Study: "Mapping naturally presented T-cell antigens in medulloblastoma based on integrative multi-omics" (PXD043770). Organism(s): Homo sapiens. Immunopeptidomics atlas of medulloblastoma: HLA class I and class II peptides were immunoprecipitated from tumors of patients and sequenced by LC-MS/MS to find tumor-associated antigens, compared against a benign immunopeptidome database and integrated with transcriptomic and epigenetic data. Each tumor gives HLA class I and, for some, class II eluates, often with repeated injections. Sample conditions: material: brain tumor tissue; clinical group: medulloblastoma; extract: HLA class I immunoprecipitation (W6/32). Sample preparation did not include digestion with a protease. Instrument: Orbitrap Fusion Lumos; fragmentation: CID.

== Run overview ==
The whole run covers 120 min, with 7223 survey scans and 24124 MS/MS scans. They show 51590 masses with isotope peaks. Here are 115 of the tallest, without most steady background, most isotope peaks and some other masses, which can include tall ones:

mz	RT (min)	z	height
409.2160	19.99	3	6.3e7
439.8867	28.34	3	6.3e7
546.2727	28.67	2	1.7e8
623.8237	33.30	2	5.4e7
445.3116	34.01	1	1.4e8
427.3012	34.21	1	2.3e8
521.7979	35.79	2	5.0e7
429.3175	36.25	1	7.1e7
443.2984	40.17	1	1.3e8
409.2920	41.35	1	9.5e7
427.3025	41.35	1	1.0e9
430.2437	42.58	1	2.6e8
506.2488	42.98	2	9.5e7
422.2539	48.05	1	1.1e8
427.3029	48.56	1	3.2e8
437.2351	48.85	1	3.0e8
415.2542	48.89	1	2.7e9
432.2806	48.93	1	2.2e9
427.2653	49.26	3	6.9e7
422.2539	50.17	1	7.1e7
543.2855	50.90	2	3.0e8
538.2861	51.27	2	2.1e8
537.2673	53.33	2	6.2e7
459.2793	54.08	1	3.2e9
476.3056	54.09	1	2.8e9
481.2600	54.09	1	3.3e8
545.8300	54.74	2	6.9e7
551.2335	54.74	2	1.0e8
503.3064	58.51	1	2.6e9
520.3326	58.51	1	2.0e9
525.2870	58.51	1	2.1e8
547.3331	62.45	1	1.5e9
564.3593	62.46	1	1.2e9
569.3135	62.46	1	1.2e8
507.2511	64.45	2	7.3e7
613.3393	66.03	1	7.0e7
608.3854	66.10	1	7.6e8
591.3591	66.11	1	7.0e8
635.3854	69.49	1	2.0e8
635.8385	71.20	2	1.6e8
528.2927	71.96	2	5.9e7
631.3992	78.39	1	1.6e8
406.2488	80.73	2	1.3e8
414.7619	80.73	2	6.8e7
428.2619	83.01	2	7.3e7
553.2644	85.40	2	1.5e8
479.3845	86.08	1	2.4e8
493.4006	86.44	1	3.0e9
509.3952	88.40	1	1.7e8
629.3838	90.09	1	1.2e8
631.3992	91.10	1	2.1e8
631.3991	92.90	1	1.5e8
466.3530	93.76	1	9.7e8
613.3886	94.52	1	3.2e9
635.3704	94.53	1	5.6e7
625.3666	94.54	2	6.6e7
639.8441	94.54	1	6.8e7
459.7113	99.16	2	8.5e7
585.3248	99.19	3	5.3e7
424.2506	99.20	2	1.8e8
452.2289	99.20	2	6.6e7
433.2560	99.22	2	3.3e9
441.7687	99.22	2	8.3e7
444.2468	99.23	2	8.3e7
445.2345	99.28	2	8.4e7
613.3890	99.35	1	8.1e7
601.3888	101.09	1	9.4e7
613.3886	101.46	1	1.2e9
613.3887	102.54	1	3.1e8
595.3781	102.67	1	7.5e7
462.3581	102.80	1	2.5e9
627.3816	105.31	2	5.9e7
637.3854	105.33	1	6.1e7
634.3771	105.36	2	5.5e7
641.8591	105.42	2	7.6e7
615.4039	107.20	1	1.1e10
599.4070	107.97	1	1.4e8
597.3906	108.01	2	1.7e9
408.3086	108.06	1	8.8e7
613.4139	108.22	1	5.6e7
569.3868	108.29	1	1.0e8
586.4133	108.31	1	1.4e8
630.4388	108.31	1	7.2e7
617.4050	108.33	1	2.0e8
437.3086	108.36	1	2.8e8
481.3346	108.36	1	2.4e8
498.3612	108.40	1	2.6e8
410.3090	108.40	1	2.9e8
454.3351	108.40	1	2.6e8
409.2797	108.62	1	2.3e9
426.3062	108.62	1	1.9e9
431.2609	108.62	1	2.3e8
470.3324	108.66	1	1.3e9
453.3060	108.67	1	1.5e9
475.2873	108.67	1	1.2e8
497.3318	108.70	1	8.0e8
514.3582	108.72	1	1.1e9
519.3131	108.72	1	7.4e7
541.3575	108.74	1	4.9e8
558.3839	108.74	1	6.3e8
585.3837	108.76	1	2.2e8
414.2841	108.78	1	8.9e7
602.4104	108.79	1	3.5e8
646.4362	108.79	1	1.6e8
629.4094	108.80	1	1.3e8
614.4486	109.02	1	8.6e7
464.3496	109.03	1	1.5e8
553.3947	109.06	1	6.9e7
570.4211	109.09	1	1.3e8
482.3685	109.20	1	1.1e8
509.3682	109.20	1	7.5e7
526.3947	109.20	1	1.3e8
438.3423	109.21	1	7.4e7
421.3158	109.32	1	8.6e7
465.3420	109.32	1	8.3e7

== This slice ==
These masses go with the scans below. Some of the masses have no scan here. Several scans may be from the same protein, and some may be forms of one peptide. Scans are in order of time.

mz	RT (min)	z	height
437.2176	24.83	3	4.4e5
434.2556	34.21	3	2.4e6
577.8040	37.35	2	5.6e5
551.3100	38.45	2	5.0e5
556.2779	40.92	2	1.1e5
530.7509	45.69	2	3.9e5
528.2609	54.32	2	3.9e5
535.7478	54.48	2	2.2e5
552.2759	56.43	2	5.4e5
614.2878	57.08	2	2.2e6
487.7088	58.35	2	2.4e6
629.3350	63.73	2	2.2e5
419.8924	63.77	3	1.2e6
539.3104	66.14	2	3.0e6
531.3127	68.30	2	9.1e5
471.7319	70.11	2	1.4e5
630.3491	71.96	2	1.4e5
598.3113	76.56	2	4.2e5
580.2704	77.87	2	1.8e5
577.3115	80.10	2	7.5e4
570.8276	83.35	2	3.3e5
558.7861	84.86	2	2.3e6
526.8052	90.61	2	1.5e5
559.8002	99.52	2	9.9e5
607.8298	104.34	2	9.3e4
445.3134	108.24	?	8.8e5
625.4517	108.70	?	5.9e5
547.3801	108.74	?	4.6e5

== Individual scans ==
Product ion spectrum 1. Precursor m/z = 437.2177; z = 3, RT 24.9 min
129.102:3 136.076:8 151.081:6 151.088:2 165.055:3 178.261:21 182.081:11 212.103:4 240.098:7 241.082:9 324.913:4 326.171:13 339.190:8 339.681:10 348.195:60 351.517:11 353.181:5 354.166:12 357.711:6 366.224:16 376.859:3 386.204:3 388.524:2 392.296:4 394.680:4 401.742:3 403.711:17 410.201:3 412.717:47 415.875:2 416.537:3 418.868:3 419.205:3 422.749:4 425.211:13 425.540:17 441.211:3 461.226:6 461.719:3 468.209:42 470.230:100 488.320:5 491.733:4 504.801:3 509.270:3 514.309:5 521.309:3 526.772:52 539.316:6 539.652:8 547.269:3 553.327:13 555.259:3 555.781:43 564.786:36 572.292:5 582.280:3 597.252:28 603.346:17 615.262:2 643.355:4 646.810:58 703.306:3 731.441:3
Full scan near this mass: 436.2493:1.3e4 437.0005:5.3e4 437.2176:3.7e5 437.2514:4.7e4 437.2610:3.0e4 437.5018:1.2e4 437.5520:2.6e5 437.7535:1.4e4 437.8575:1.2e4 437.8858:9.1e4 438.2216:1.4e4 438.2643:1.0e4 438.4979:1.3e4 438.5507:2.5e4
Proposed sequence: QEIDEQRTKY
Assignment confidence: 99%
From: Cerebellar degeneration-related protein 2 (CDR2, Q01850)
Fragment matches:
Y immonium	136.076
y1+	182.081
b2-H2O+	240.098
b2-NH3+	241.082
y5-H2O++	339.190
y5-NH3++	339.681
y5++	348.195
y8+++	351.517
b3-H2O+	353.181
b3-NH3+	354.166
y6-H2O++	403.711
y6++	412.717
b7-H2O++	441.211
y7-H2O++	461.226
y7-NH3++	461.719
b4-H2O+	468.209
y7++	470.230
b8-H2O++	491.733
int QRTK	514.309
y8++	526.772
b9-H2O++	555.781
b9++	564.786
b5-H2O+	597.252
b5+	615.262

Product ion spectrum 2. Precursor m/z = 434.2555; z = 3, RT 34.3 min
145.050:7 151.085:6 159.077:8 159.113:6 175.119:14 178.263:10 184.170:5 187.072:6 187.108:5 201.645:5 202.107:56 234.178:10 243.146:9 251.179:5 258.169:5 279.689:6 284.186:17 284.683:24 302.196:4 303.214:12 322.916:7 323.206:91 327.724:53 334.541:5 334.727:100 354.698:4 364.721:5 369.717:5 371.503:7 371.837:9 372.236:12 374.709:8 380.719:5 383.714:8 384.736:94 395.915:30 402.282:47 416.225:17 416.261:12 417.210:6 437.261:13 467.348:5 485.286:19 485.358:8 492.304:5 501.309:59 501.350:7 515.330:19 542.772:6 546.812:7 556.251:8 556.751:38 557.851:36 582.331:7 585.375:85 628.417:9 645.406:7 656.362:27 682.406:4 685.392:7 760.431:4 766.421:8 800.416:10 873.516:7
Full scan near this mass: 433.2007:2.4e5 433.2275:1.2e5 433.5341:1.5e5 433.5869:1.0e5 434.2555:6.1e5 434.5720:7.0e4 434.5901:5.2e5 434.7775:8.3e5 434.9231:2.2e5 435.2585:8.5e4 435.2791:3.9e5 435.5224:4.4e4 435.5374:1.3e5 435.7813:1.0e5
Proposed sequence: DAIKLDSGVVKR
Assignment confidence: 90%
From: Serine/threonine-protein kinase DCLK1 (DCLK1, O15075)
Fragment matches:
a2+	159.077
y1+	175.119
b2+	187.072
y3++	201.645
y4++	251.179
y5++	279.689
y2+	303.214
y6++	323.206
y9+++	334.541
y10+++	372.236
y7++	380.719
y11+++	395.915
y3+	402.282
y8++	437.261
y9-H2O++	492.304
y9++	501.309
y4+	501.350
y10++	557.851
y6+	645.406
b6+	656.362
y7+	760.431
b8+	800.416
y8+	873.516

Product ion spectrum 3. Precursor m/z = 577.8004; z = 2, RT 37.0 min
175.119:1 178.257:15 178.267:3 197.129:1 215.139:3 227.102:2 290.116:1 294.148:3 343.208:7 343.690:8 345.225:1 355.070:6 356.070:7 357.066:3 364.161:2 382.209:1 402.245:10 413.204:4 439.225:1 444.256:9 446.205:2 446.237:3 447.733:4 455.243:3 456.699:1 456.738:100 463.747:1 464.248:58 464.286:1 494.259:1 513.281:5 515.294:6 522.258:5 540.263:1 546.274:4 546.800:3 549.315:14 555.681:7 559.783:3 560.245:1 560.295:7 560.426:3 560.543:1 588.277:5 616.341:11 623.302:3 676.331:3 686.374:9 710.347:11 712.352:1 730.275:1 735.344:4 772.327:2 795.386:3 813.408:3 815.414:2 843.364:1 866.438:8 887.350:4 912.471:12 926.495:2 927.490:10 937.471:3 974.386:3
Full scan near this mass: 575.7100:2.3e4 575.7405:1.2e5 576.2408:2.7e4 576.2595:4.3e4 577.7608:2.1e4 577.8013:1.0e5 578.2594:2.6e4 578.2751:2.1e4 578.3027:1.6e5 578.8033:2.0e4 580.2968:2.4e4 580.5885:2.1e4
Proposed sequence: EIPEHFGAVR
Assignment confidence: 99%
From: Echinoderm microtubule-associated protein-like 3 (EML3, Q32P44)
Fragment matches:
y1+	175.119
a2+	215.139
int PE	227.102
y6++	343.690
y3+	345.225
int PEH	364.161
y4+	402.245
y8-H2O++	447.733
y8++	456.738
y9++	513.281
y5+	549.315
b5-H2O+	588.277
y6+	686.374
b6-H2O+	735.344
y7+	815.414
y8+	912.471

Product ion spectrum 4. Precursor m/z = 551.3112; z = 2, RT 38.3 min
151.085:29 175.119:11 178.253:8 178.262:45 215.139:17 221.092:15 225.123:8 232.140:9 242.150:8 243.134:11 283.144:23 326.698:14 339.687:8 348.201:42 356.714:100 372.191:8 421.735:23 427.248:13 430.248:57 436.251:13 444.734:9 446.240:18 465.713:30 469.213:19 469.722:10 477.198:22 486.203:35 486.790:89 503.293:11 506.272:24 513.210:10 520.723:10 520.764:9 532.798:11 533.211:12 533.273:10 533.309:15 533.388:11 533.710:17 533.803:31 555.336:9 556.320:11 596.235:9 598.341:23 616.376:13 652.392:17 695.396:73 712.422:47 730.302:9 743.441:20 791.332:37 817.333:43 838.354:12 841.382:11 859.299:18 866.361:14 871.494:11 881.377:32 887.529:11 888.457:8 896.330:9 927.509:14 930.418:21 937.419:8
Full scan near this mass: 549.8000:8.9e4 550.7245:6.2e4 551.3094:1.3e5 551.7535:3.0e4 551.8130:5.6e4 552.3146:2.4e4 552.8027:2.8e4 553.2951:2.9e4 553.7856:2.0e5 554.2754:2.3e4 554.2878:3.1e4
Proposed sequence: none found

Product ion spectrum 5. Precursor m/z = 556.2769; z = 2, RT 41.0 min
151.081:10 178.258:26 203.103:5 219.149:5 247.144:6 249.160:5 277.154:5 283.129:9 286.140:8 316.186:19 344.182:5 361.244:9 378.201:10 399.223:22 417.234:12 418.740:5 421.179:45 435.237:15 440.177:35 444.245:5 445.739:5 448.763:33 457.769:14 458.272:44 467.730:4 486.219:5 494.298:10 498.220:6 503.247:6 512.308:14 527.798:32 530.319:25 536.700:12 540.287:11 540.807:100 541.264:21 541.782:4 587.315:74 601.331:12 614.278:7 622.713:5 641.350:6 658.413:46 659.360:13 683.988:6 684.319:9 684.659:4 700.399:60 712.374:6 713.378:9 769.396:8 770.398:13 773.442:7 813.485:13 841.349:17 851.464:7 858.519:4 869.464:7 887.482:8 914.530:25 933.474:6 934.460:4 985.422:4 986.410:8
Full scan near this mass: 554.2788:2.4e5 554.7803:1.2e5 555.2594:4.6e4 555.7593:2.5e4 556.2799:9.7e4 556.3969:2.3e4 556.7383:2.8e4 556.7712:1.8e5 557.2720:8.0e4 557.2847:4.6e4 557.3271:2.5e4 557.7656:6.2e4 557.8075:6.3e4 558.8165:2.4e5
Proposed sequence: none found

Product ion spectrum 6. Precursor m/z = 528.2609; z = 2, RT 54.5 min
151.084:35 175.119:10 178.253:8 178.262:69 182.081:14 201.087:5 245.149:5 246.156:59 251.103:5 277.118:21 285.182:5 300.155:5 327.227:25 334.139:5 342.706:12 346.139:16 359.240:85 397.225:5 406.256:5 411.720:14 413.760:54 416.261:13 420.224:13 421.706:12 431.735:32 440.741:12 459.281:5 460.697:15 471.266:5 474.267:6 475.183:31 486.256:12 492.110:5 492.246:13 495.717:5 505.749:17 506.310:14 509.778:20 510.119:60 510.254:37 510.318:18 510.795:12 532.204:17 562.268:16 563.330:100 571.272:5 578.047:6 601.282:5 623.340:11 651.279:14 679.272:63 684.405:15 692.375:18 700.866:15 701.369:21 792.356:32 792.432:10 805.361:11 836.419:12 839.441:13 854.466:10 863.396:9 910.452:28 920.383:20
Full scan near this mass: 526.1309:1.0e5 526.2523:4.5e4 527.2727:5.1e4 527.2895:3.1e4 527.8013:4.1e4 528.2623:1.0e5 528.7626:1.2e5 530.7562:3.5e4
Proposed sequence: ESFEGFIAR
Assignment confidence: 99%
From: Centrosomal protein of 78 kDa (CEP78, Q5JTW2)
Fragment matches:
y1+	175.119
y2+	246.156
int FEG	334.139
b3-H2O+	346.139
y3+	359.240
y7++	420.224
b4-H2O+	475.183
y4+	506.310
b5-H2O+	532.204
y5+	563.330
b6-H2O+	679.272
y6+	692.375
b7-H2O+	792.356
y7+	839.441
b8-H2O+	863.396

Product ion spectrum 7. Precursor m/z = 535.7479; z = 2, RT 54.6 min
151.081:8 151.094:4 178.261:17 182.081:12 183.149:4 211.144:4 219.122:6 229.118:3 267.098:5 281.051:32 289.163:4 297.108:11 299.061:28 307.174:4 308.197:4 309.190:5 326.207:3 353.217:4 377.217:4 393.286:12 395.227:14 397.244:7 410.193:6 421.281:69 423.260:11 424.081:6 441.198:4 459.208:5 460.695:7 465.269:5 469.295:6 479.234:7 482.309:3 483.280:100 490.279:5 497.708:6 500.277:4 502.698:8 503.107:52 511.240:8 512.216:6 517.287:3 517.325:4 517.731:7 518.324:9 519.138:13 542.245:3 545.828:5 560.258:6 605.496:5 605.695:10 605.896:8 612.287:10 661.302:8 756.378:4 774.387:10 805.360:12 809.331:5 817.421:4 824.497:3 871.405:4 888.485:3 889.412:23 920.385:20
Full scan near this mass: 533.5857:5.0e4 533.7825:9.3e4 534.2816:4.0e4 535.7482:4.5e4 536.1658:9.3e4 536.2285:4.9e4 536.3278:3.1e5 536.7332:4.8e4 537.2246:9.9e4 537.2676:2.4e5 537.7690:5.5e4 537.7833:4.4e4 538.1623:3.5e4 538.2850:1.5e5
Proposed sequence: EETVTTLDY
Assignment confidence: 99%
From: Erbin (ERBIN, Q96RT1)
Fragment matches:
y1+	182.081
y2+	297.108
y3+	410.193
b4-H2O+	441.198
b4+	459.208
y4+	511.240
b5-H2O+	542.245
b5+	560.258
y5+	612.287
b6+	661.302
b7-H2O+	756.378
b7+	774.387
b8-H2O+	871.405
b8+	889.412

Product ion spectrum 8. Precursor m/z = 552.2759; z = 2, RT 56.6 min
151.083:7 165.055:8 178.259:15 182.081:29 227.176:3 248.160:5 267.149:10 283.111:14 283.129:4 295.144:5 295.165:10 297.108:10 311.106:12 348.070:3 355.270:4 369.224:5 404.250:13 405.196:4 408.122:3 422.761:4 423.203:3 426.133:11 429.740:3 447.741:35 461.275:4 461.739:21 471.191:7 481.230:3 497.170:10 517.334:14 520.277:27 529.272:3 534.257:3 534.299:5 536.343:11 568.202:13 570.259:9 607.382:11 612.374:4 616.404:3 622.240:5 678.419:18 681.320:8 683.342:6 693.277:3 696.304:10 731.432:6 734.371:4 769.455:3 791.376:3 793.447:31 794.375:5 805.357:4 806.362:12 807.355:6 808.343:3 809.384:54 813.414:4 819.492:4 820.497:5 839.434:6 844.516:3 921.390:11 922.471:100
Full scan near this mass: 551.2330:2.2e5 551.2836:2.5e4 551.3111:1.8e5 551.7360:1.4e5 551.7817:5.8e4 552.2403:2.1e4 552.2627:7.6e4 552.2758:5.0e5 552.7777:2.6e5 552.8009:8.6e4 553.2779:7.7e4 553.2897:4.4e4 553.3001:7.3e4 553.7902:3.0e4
Proposed sequence: M[Oxidation]YDAAKLLY
Assignment confidence: 99%
From: Clathrin heavy chain 1 (CLTC, Q00610)
Fragment matches:
y1+	182.081
int LL	227.176
a2+	283.111
y2+	295.165
b2+	311.106
int KLL	355.270
b7++	405.196
b3-H2O+	408.122
b3+	426.133
b8++	461.739
b4+	497.170
p-CH4SO++	520.277
y4+	536.343
b5+	568.202
y5+	607.382
y6+	678.419
b6+	696.304
b7-H2O+	791.376
y7+	793.447
b7+	809.384
b8+	922.471

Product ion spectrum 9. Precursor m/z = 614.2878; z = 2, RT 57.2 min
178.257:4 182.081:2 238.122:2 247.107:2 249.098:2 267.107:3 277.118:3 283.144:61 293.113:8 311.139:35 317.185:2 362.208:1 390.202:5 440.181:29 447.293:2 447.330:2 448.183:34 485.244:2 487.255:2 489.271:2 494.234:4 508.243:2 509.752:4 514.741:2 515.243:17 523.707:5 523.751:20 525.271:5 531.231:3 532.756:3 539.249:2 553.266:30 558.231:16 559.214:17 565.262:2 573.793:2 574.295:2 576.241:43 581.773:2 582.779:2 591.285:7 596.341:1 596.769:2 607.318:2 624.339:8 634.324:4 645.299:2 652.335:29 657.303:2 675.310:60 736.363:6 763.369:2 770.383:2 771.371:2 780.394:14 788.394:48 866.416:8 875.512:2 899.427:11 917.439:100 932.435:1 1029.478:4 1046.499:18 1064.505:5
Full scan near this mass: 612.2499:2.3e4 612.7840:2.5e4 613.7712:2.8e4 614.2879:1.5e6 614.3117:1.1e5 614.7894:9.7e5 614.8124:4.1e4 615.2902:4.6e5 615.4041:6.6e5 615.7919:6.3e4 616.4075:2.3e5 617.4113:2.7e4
Proposed sequence: YFELVQHEY
Assignment confidence: 99%
From: Tumor necrosis factor alpha-induced protein 3 (TNFAIP3, P21580)
Fragment matches:
y1+	182.081
int HE-H2O	249.098
int HE	267.107
int FE	277.118
a2+	283.144
y2-H2O+	293.113
b2+	311.139
int FEL	390.202
b3+	440.181
y3+	448.183
int FELV	489.271
int VQHE	494.234
b8-H2O++	514.741
b8++	523.751
a4+	525.271
y8++	532.756
b4+	553.266
y4-H2O+	558.231
y4-NH3+	559.214
y4+	576.241
a5+	624.339
b5-H2O+	634.324
b5+	652.335
y5-H2O+	657.303
y5+	675.310
b6-NH3+	763.369
y6-H2O+	770.383
y6-NH3+	771.371
b6+	780.394
y6+	788.394
b8+	1046.499
y8+	1064.505

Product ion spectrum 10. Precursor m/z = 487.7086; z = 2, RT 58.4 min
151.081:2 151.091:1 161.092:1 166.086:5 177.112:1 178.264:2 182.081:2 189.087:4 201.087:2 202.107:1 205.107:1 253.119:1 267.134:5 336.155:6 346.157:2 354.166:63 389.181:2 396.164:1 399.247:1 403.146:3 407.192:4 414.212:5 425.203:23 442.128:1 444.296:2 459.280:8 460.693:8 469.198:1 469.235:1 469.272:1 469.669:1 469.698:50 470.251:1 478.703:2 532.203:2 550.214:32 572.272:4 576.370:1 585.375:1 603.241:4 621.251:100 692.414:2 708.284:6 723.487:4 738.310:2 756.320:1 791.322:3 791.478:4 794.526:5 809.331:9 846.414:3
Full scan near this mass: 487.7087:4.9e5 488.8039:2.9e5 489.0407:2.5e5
Proposed sequence: AESDFASTF
Assignment confidence: 99%
From: COP9 signalosome complex subunit 7a (COPS7A, Q9UBW8)
Fragment matches:
int ST-CO	161.092
y1+	166.086
int ST	189.087
b2+	201.087
y2+	267.134
y3-H2O+	336.155
y3+	354.166
b4+	403.146
y4-H2O+	407.192
y4+	425.203
p-H2O++	478.703
b5-H2O+	532.203
b5+	550.214
y5+	572.272
b6-H2O+	603.241
b6+	621.251
b7+	708.284
y7-H2O+	756.320
b8-H2O+	791.322
b8+	809.331

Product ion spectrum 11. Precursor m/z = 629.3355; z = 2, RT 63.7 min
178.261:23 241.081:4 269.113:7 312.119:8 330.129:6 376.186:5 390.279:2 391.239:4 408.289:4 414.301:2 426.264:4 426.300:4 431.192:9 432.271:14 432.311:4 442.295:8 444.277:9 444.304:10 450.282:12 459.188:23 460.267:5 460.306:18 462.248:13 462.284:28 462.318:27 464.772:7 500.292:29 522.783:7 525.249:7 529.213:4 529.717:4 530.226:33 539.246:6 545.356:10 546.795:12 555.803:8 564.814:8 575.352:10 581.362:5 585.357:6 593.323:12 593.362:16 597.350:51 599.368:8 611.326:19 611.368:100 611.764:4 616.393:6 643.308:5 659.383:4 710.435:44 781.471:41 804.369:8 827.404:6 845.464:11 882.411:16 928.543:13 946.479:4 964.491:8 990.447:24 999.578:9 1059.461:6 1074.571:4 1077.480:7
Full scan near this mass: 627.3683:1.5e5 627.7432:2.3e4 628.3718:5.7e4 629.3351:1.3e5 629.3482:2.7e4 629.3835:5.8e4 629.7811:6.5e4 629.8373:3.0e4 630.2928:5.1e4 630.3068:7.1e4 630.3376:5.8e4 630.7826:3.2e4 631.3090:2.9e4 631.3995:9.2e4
Proposed sequence: EEAFAIFRKF
Assignment confidence: 99%
From: Clathrin heavy chain 1 (CLTC, Q00610)
Fragment matches:
b2-H2O+	241.081
b3-H2O+	312.119
b3+	330.129
y6++	391.239
y3-H2O+	432.271
y3+	450.282
b4-H2O+	459.188
y7++	464.772
y8++	500.292
b5-H2O+	530.226
int IFRK	545.356
b9++	546.795
y9-H2O++	555.803
y9++	564.814
y4+	597.350
b6-H2O+	643.308
y5+	710.435
y6+	781.471
y7+	928.543
b8-H2O+	946.479
b8+	964.491
y8+	999.578
b9-H2O+	1074.571

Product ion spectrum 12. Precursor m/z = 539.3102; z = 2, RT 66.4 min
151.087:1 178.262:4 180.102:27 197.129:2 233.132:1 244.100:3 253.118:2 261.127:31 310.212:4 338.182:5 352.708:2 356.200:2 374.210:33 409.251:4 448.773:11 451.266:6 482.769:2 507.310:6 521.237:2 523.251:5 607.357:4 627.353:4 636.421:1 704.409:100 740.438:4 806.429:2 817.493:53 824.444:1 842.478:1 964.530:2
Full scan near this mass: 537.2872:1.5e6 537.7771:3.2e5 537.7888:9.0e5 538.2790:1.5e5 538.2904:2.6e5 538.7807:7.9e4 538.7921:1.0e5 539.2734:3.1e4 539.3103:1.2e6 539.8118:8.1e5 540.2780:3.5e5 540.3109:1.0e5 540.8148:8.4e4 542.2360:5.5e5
Proposed sequence: IM[Oxidation]LPGVLRY
Assignment confidence: 99%
From: H/ACA ribonucleoprotein complex subunit DKC1 (DKC1, O60832)
Fragment matches:
b2-CH4SO+	197.129
a2+	233.132
b2+	261.127
b3-CH4SO+	310.212
y2+	338.182
y6++	352.708
b3-H2O+	356.200
b3+	374.210
y7++	409.251
b8++	448.773
y3+	451.266
y8++	482.769
p-CH4SO++	507.310
y5+	607.357
b6+	627.353
y6+	704.409
b7+	740.438
y7+	817.493
y8+	964.530

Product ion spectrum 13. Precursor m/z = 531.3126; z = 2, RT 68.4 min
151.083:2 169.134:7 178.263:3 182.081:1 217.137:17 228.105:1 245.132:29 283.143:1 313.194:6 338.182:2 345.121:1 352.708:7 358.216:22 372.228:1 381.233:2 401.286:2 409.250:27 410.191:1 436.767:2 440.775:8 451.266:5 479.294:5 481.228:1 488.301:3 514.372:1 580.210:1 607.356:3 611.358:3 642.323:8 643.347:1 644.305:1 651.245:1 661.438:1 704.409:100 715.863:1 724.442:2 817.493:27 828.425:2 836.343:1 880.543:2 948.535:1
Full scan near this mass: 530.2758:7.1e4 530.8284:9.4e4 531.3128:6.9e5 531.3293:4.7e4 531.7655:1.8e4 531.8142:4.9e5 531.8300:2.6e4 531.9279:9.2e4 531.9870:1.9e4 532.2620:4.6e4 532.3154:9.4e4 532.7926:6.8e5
Against scan 12, the neutral mass is about 16.00 Da lighter. The peaks in common include that scan's y2+, y3+, y5+, y6+, y6++, y7+ and y7++. Moved by the same mass, divided by the ion's charge: that scan's b2+ to 245.132, b3+ to 358.216, b6+ to 611.358, b7+ to 724.442, b8++ to 440.775.
Proposed sequence: IMLPGVLRY
Assignment confidence: 99%
From: H/ACA ribonucleoprotein complex subunit DKC1 (DKC1, O60832)
Fragment matches:
y1+	182.081
a2+	217.137
b2+	245.132
y2+	338.182
y6++	352.708
b3+	358.216
y7++	409.250
b8++	440.775
y3+	451.266
y5+	607.356
b6+	611.358
y6+	704.409
b7+	724.442
y7+	817.493
b8+	880.543
y8+	948.535

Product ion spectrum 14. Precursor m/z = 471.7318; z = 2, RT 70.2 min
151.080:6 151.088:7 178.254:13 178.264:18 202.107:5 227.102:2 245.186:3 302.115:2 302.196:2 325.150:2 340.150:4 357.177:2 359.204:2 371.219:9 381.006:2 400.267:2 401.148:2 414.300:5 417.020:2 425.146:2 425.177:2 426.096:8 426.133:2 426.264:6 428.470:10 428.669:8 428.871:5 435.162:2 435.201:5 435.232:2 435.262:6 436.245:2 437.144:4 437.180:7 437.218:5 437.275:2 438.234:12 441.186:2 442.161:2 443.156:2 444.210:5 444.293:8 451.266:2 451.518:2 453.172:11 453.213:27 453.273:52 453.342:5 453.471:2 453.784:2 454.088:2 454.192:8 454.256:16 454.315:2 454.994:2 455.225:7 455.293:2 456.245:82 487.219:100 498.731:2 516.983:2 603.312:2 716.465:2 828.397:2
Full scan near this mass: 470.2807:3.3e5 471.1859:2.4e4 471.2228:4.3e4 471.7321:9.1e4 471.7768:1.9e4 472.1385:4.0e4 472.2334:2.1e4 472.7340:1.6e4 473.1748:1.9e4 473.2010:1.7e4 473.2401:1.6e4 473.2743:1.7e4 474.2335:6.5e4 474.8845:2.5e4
Proposed sequence: GELGVFASY
Assignment confidence: 80%
From: NIPA-like protein 3 (NIPAL3, Q6P499), if the peptide is right
Fragment matches:
y3+	340.150
b4+	357.177
b5-H2O+	438.234
b5+	456.245
y4+	487.219
b6+	603.312

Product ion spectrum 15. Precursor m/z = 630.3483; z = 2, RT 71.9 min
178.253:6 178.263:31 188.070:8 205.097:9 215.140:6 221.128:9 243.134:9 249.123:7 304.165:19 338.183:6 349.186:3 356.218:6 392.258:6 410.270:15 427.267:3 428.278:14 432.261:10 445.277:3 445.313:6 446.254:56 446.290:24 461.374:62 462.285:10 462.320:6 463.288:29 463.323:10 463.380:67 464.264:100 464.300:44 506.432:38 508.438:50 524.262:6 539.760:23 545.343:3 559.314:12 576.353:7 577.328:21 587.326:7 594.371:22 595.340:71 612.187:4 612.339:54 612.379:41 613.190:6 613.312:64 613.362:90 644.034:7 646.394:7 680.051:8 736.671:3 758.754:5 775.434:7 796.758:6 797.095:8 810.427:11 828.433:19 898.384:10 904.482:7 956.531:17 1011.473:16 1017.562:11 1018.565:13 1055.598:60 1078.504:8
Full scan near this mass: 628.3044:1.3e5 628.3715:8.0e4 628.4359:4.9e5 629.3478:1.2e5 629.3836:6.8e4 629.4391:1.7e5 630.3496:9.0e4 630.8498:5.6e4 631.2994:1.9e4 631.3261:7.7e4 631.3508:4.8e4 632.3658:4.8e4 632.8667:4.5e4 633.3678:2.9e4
Proposed sequence: IELEETIKVW
Assignment confidence: 99%
From: NADH dehydrogenase [ubiquinone] 1 alpha subcomplex subunit 6 (NDUFA6, P56556)
Fragment matches:
y1+	205.097
a2+	215.140
b2+	243.134
y2+	304.165
b3+	356.218
y3+	432.261
y4+	545.343
y5+	646.394
y6+	775.434
b7-H2O+	810.427
b7+	828.433
y7+	904.482
b8+	956.531
y8+	1017.562
y8+ M+1	1018.565
b9+	1055.598

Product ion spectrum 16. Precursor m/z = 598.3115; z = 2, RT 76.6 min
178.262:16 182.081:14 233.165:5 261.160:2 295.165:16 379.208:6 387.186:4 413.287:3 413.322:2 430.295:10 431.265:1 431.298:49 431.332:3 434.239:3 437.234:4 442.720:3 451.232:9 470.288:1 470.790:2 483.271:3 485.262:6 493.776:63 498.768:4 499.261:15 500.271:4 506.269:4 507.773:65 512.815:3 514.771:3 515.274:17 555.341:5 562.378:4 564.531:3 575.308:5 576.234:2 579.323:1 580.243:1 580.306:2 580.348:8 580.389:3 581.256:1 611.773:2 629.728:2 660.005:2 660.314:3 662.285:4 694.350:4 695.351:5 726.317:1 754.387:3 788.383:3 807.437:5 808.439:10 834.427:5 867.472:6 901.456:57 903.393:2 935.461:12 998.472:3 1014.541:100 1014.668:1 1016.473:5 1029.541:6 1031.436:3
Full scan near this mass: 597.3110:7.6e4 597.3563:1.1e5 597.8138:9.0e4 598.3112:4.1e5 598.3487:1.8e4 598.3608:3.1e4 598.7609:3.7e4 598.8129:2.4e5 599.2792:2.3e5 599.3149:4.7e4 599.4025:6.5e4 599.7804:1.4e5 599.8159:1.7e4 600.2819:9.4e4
Proposed sequence: FLFDHQLIY
Assignment confidence: 99%
From: Rho guanine nucleotide exchange factor 4 (ARHGEF4, Q9NR80)
Fragment matches:
y1+	182.081
a2+	233.165
b2+	261.160
y2+	295.165
int HQL	379.208
b7-NH3++	442.720
b7++	451.232
b8-H2O++	498.768
b8-NH3++	499.261
b8++	507.773
b5+	660.314
b7+	901.456
y7+	935.461
b8+	1014.541

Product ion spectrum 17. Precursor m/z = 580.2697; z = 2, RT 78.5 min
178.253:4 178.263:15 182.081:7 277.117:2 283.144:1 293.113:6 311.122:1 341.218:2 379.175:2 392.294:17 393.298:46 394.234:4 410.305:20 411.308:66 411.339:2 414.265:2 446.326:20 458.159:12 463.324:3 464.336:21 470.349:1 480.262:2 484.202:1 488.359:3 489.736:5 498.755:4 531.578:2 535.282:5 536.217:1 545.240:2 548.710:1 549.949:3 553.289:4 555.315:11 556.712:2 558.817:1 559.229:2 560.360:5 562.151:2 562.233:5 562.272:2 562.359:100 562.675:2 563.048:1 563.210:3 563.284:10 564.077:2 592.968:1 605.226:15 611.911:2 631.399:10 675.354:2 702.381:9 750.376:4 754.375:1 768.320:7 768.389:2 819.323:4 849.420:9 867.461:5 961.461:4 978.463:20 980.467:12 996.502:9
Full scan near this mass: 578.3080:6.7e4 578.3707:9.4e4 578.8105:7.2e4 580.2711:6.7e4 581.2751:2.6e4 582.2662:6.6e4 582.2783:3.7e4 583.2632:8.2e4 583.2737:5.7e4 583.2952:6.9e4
Proposed sequence: QIVDVFM[Oxidation]EY
Assignment confidence: 99%
From: Clathrin heavy chain 1 (CLTC, Q00610)
Fragment matches:
y1+	182.081
y2-H2O+	293.113
y2+	311.122
b3+	341.218
y3+	458.159
b5+	555.315
y4+	605.226
b6+	702.381
y6+	819.323
b7+	849.420
b8+	978.463

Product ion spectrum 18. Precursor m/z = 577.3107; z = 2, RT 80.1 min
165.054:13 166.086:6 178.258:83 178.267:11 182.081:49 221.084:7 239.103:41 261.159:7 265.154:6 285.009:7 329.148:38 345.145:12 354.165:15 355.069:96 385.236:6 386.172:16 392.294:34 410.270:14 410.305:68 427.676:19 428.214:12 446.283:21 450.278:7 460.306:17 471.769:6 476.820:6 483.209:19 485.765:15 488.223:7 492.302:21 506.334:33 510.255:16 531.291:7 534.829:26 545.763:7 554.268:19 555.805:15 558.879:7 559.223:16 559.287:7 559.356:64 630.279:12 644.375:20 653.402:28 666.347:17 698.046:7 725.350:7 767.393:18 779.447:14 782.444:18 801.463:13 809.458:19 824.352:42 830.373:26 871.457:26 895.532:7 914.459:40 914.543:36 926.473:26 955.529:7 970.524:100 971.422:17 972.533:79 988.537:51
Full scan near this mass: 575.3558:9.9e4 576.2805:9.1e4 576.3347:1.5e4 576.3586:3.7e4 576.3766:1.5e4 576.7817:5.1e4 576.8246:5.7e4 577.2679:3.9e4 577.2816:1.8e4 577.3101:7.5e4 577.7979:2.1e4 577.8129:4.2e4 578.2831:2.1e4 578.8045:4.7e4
Proposed sequence: EELEFKLVF
Assignment confidence: 99%
From: Nuclear factor of activated T-cells, cytoplasmic 4 (NFATC4, Q14934)
Fragment matches:
y1+	166.086
y2+	265.154
b3-H2O+	354.165
b4-H2O+	483.209
b8-H2O++	485.765
y4+	506.334
b5-H2O+	630.279
y5+	653.402
y6+	782.444
b7-H2O+	871.457
y7+	895.532
b8-H2O+	970.524
b8+	988.537

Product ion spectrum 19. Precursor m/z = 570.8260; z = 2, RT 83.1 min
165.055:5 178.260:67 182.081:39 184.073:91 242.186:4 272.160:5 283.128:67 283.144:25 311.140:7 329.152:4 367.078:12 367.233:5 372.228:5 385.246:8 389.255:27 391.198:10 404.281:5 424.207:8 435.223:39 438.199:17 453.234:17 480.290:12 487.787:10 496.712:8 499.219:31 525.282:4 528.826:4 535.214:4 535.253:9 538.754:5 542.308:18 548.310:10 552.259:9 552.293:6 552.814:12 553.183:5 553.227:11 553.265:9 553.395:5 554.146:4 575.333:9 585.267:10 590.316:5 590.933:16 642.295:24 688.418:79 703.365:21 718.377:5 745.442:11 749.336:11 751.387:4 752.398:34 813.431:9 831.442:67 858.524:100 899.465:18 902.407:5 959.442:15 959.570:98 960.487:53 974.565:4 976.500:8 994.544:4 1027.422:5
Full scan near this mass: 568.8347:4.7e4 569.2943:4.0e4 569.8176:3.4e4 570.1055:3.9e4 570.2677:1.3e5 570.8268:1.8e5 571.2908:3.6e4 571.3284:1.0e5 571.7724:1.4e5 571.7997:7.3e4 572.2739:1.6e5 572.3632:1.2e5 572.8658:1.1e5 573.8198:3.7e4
Proposed sequence: KLFWLGLTY
Assignment confidence: 99%
From: Macrophage mannose receptor 1 (MRC1, P22897)
Fragment matches:
y1+	182.081
b2+	242.186
int GLT	272.160
y2+	283.128
b3-NH3+	372.228
int LGLT	385.246
b3+	389.255
y4-H2O+	435.223
y4+	453.234
b8++	480.290
y5-H2O+	548.310
b4+	575.333
b5+	688.418
b6+	745.442
y6+	752.398
b7+	858.524
y7+	899.465
b8+	959.570
y8-H2O+	994.544

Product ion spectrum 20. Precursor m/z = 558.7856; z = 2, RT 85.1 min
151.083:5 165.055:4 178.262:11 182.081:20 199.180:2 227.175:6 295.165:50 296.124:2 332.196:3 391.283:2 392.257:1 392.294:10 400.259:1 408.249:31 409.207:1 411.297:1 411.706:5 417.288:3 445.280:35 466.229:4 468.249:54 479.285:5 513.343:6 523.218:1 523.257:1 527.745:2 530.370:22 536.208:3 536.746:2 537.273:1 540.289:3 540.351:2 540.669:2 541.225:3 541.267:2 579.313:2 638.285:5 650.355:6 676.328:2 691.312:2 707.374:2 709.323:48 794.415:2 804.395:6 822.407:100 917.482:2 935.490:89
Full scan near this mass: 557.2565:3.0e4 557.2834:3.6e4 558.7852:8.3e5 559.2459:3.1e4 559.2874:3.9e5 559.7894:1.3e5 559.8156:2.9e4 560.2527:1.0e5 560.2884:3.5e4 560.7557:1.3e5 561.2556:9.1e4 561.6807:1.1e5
Proposed sequence: M[Oxidation]FTELAILY
Assignment confidence: 99%
From: Clathrin heavy chain 1 (CLTC, Q00610) (or a close relative)
Fragment matches:
y1+	182.081
int IL-CO	199.180
int IL	227.175
y2+	295.165
y3+	408.249
int LAIL	411.297
y4+	479.285
b5+	638.285
b6-H2O+	691.312
b6+	709.323
a7+	794.415
b7-H2O+	804.395
b7+	822.407
b8-H2O+	917.482
b8+	935.490

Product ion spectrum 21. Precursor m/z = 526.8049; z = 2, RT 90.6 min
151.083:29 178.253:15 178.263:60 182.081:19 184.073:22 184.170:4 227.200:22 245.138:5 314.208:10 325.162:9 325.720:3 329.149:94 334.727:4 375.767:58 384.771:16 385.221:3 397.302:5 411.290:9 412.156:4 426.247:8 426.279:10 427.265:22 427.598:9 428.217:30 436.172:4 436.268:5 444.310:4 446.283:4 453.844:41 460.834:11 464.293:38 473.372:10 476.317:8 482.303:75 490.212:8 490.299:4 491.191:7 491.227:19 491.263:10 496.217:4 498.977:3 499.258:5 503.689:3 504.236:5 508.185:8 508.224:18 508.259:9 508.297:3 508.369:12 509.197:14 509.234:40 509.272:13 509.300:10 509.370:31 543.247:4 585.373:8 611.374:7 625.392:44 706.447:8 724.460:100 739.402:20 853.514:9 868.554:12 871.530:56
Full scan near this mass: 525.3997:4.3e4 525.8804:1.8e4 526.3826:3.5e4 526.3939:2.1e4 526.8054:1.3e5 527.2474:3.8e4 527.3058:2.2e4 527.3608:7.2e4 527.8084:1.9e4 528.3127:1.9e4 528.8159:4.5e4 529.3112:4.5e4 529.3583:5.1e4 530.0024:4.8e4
Proposed sequence: TVLPTLVFY
Assignment confidence: 99%
From: Pogo transposable element with ZNF domain (POGZ, Q7Z3K3)
Fragment matches:
y1+	182.081
b3+	314.208
y2+	329.149
y3+	428.217
b6+	625.392
b7-H2O+	706.447
b7+	724.460
y6+	739.402
b8-H2O+	853.514
b8+	871.530

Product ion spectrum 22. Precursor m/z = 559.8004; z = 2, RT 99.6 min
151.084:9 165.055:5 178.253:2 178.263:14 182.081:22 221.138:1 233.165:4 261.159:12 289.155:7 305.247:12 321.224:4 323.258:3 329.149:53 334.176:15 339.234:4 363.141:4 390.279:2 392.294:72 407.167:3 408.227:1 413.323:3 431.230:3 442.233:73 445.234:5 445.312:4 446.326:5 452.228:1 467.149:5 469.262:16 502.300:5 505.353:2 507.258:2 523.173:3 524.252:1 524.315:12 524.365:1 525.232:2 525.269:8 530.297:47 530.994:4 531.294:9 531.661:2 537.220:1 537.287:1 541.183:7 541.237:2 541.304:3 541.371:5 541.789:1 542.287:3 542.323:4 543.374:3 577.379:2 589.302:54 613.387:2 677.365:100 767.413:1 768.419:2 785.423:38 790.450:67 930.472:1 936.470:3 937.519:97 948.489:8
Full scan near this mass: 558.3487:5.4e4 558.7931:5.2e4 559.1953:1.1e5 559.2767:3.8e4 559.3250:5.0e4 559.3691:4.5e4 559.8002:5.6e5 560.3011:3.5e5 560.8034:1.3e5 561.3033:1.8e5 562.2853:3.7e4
Proposed sequence: AVYPVFLFY
Assignment confidence: 99%
From: Protein YIPF6 (YIPF6, Q96EC8)
Fragment matches:
y1+	182.081
int FL-CO	233.165
int FL	261.159
y2+	329.149
b3+	334.176
int FLF	408.227
b4+	431.230
y3+	442.233
a5+	502.300
int YPVF	507.258
b5+	530.297
y4+	589.302
b6+	677.365
y6+	785.423
b7+	790.450
b8+	937.519
y7+	948.489

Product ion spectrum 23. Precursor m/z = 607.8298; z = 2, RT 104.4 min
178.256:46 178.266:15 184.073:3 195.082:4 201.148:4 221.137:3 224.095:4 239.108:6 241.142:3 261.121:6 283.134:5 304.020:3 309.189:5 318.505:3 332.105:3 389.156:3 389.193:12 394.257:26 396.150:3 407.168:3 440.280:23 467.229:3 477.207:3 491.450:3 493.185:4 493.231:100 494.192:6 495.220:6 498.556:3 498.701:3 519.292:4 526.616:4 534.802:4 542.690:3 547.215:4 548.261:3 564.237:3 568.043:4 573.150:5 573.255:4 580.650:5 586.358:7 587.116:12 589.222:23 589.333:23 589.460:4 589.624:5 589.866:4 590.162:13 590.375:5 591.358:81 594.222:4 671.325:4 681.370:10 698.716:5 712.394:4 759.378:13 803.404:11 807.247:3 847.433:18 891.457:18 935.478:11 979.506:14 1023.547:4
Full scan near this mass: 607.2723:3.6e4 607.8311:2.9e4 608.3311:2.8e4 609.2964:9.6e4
Proposed sequence: no peptide assigned

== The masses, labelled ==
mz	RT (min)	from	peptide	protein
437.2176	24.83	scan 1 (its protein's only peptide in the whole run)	QEIDEQRTKY	CDR2 (rests on one peptide)
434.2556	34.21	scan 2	DAIKLDSGVVKR	DCLK1
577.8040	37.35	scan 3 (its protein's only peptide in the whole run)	EIPEHFGAVR	EML3 (rests on one peptide)
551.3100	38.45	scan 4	unknown	-
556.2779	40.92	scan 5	unknown	-
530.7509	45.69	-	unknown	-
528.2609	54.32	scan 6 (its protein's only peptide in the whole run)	ESFEGFIAR	CEP78 (rests on one peptide)
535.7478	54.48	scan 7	EETVTTLDY	ERBIN
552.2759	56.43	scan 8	M[Oxidation]YDAAKLLY	CLTC
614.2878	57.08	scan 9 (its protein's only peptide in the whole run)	YFELVQHEY	TNFAIP3 (rests on one peptide)
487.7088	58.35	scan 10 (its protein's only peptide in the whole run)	AESDFASTF	COPS7A (rests on one peptide)
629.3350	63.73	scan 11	EEAFAIFRKF	CLTC
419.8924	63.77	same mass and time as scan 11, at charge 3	EEAFAIFRKF	CLTC
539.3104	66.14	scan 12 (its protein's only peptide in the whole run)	IM[Oxidation]LPGVLRY	DKC1 (rests on one peptide)
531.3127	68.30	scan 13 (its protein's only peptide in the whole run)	IMLPGVLRY	DKC1 (rests on one peptide)
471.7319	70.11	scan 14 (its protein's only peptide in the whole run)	GELGVFASY (uncertain)	NIPAL3, if the peptide is right (rests on one peptide)
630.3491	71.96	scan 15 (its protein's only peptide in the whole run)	IELEETIKVW	NDUFA6 (rests on one peptide)
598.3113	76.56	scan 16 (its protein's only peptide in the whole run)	FLFDHQLIY	ARHGEF4 (rests on one peptide)
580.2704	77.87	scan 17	QIVDVFM[Oxidation]EY	CLTC
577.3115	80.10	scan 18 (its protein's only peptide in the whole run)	EELEFKLVF	NFATC4 (rests on one peptide)
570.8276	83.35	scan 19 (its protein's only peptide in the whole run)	KLFWLGLTY	MRC1 (rests on one peptide)
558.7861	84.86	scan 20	M[Oxidation]FTELAILY	CLTC (or a close relative)
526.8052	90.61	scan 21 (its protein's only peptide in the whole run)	TVLPTLVFY	POGZ (rests on one peptide)
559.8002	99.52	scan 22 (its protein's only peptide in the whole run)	AVYPVFLFY	YIPF6 (rests on one peptide)
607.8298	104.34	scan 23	unknown	-
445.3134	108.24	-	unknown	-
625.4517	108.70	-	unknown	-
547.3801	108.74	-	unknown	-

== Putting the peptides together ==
- Scans 8, 11, 17 and 20: 4 peptides of Clathrin heavy chain 1 (CLTC, Q00610). These scans cover residues 548-556, 1066-1075, 1210-1218 and 1316-1324 of its 1675 residues. 1 of the peptides could also come from a close relative.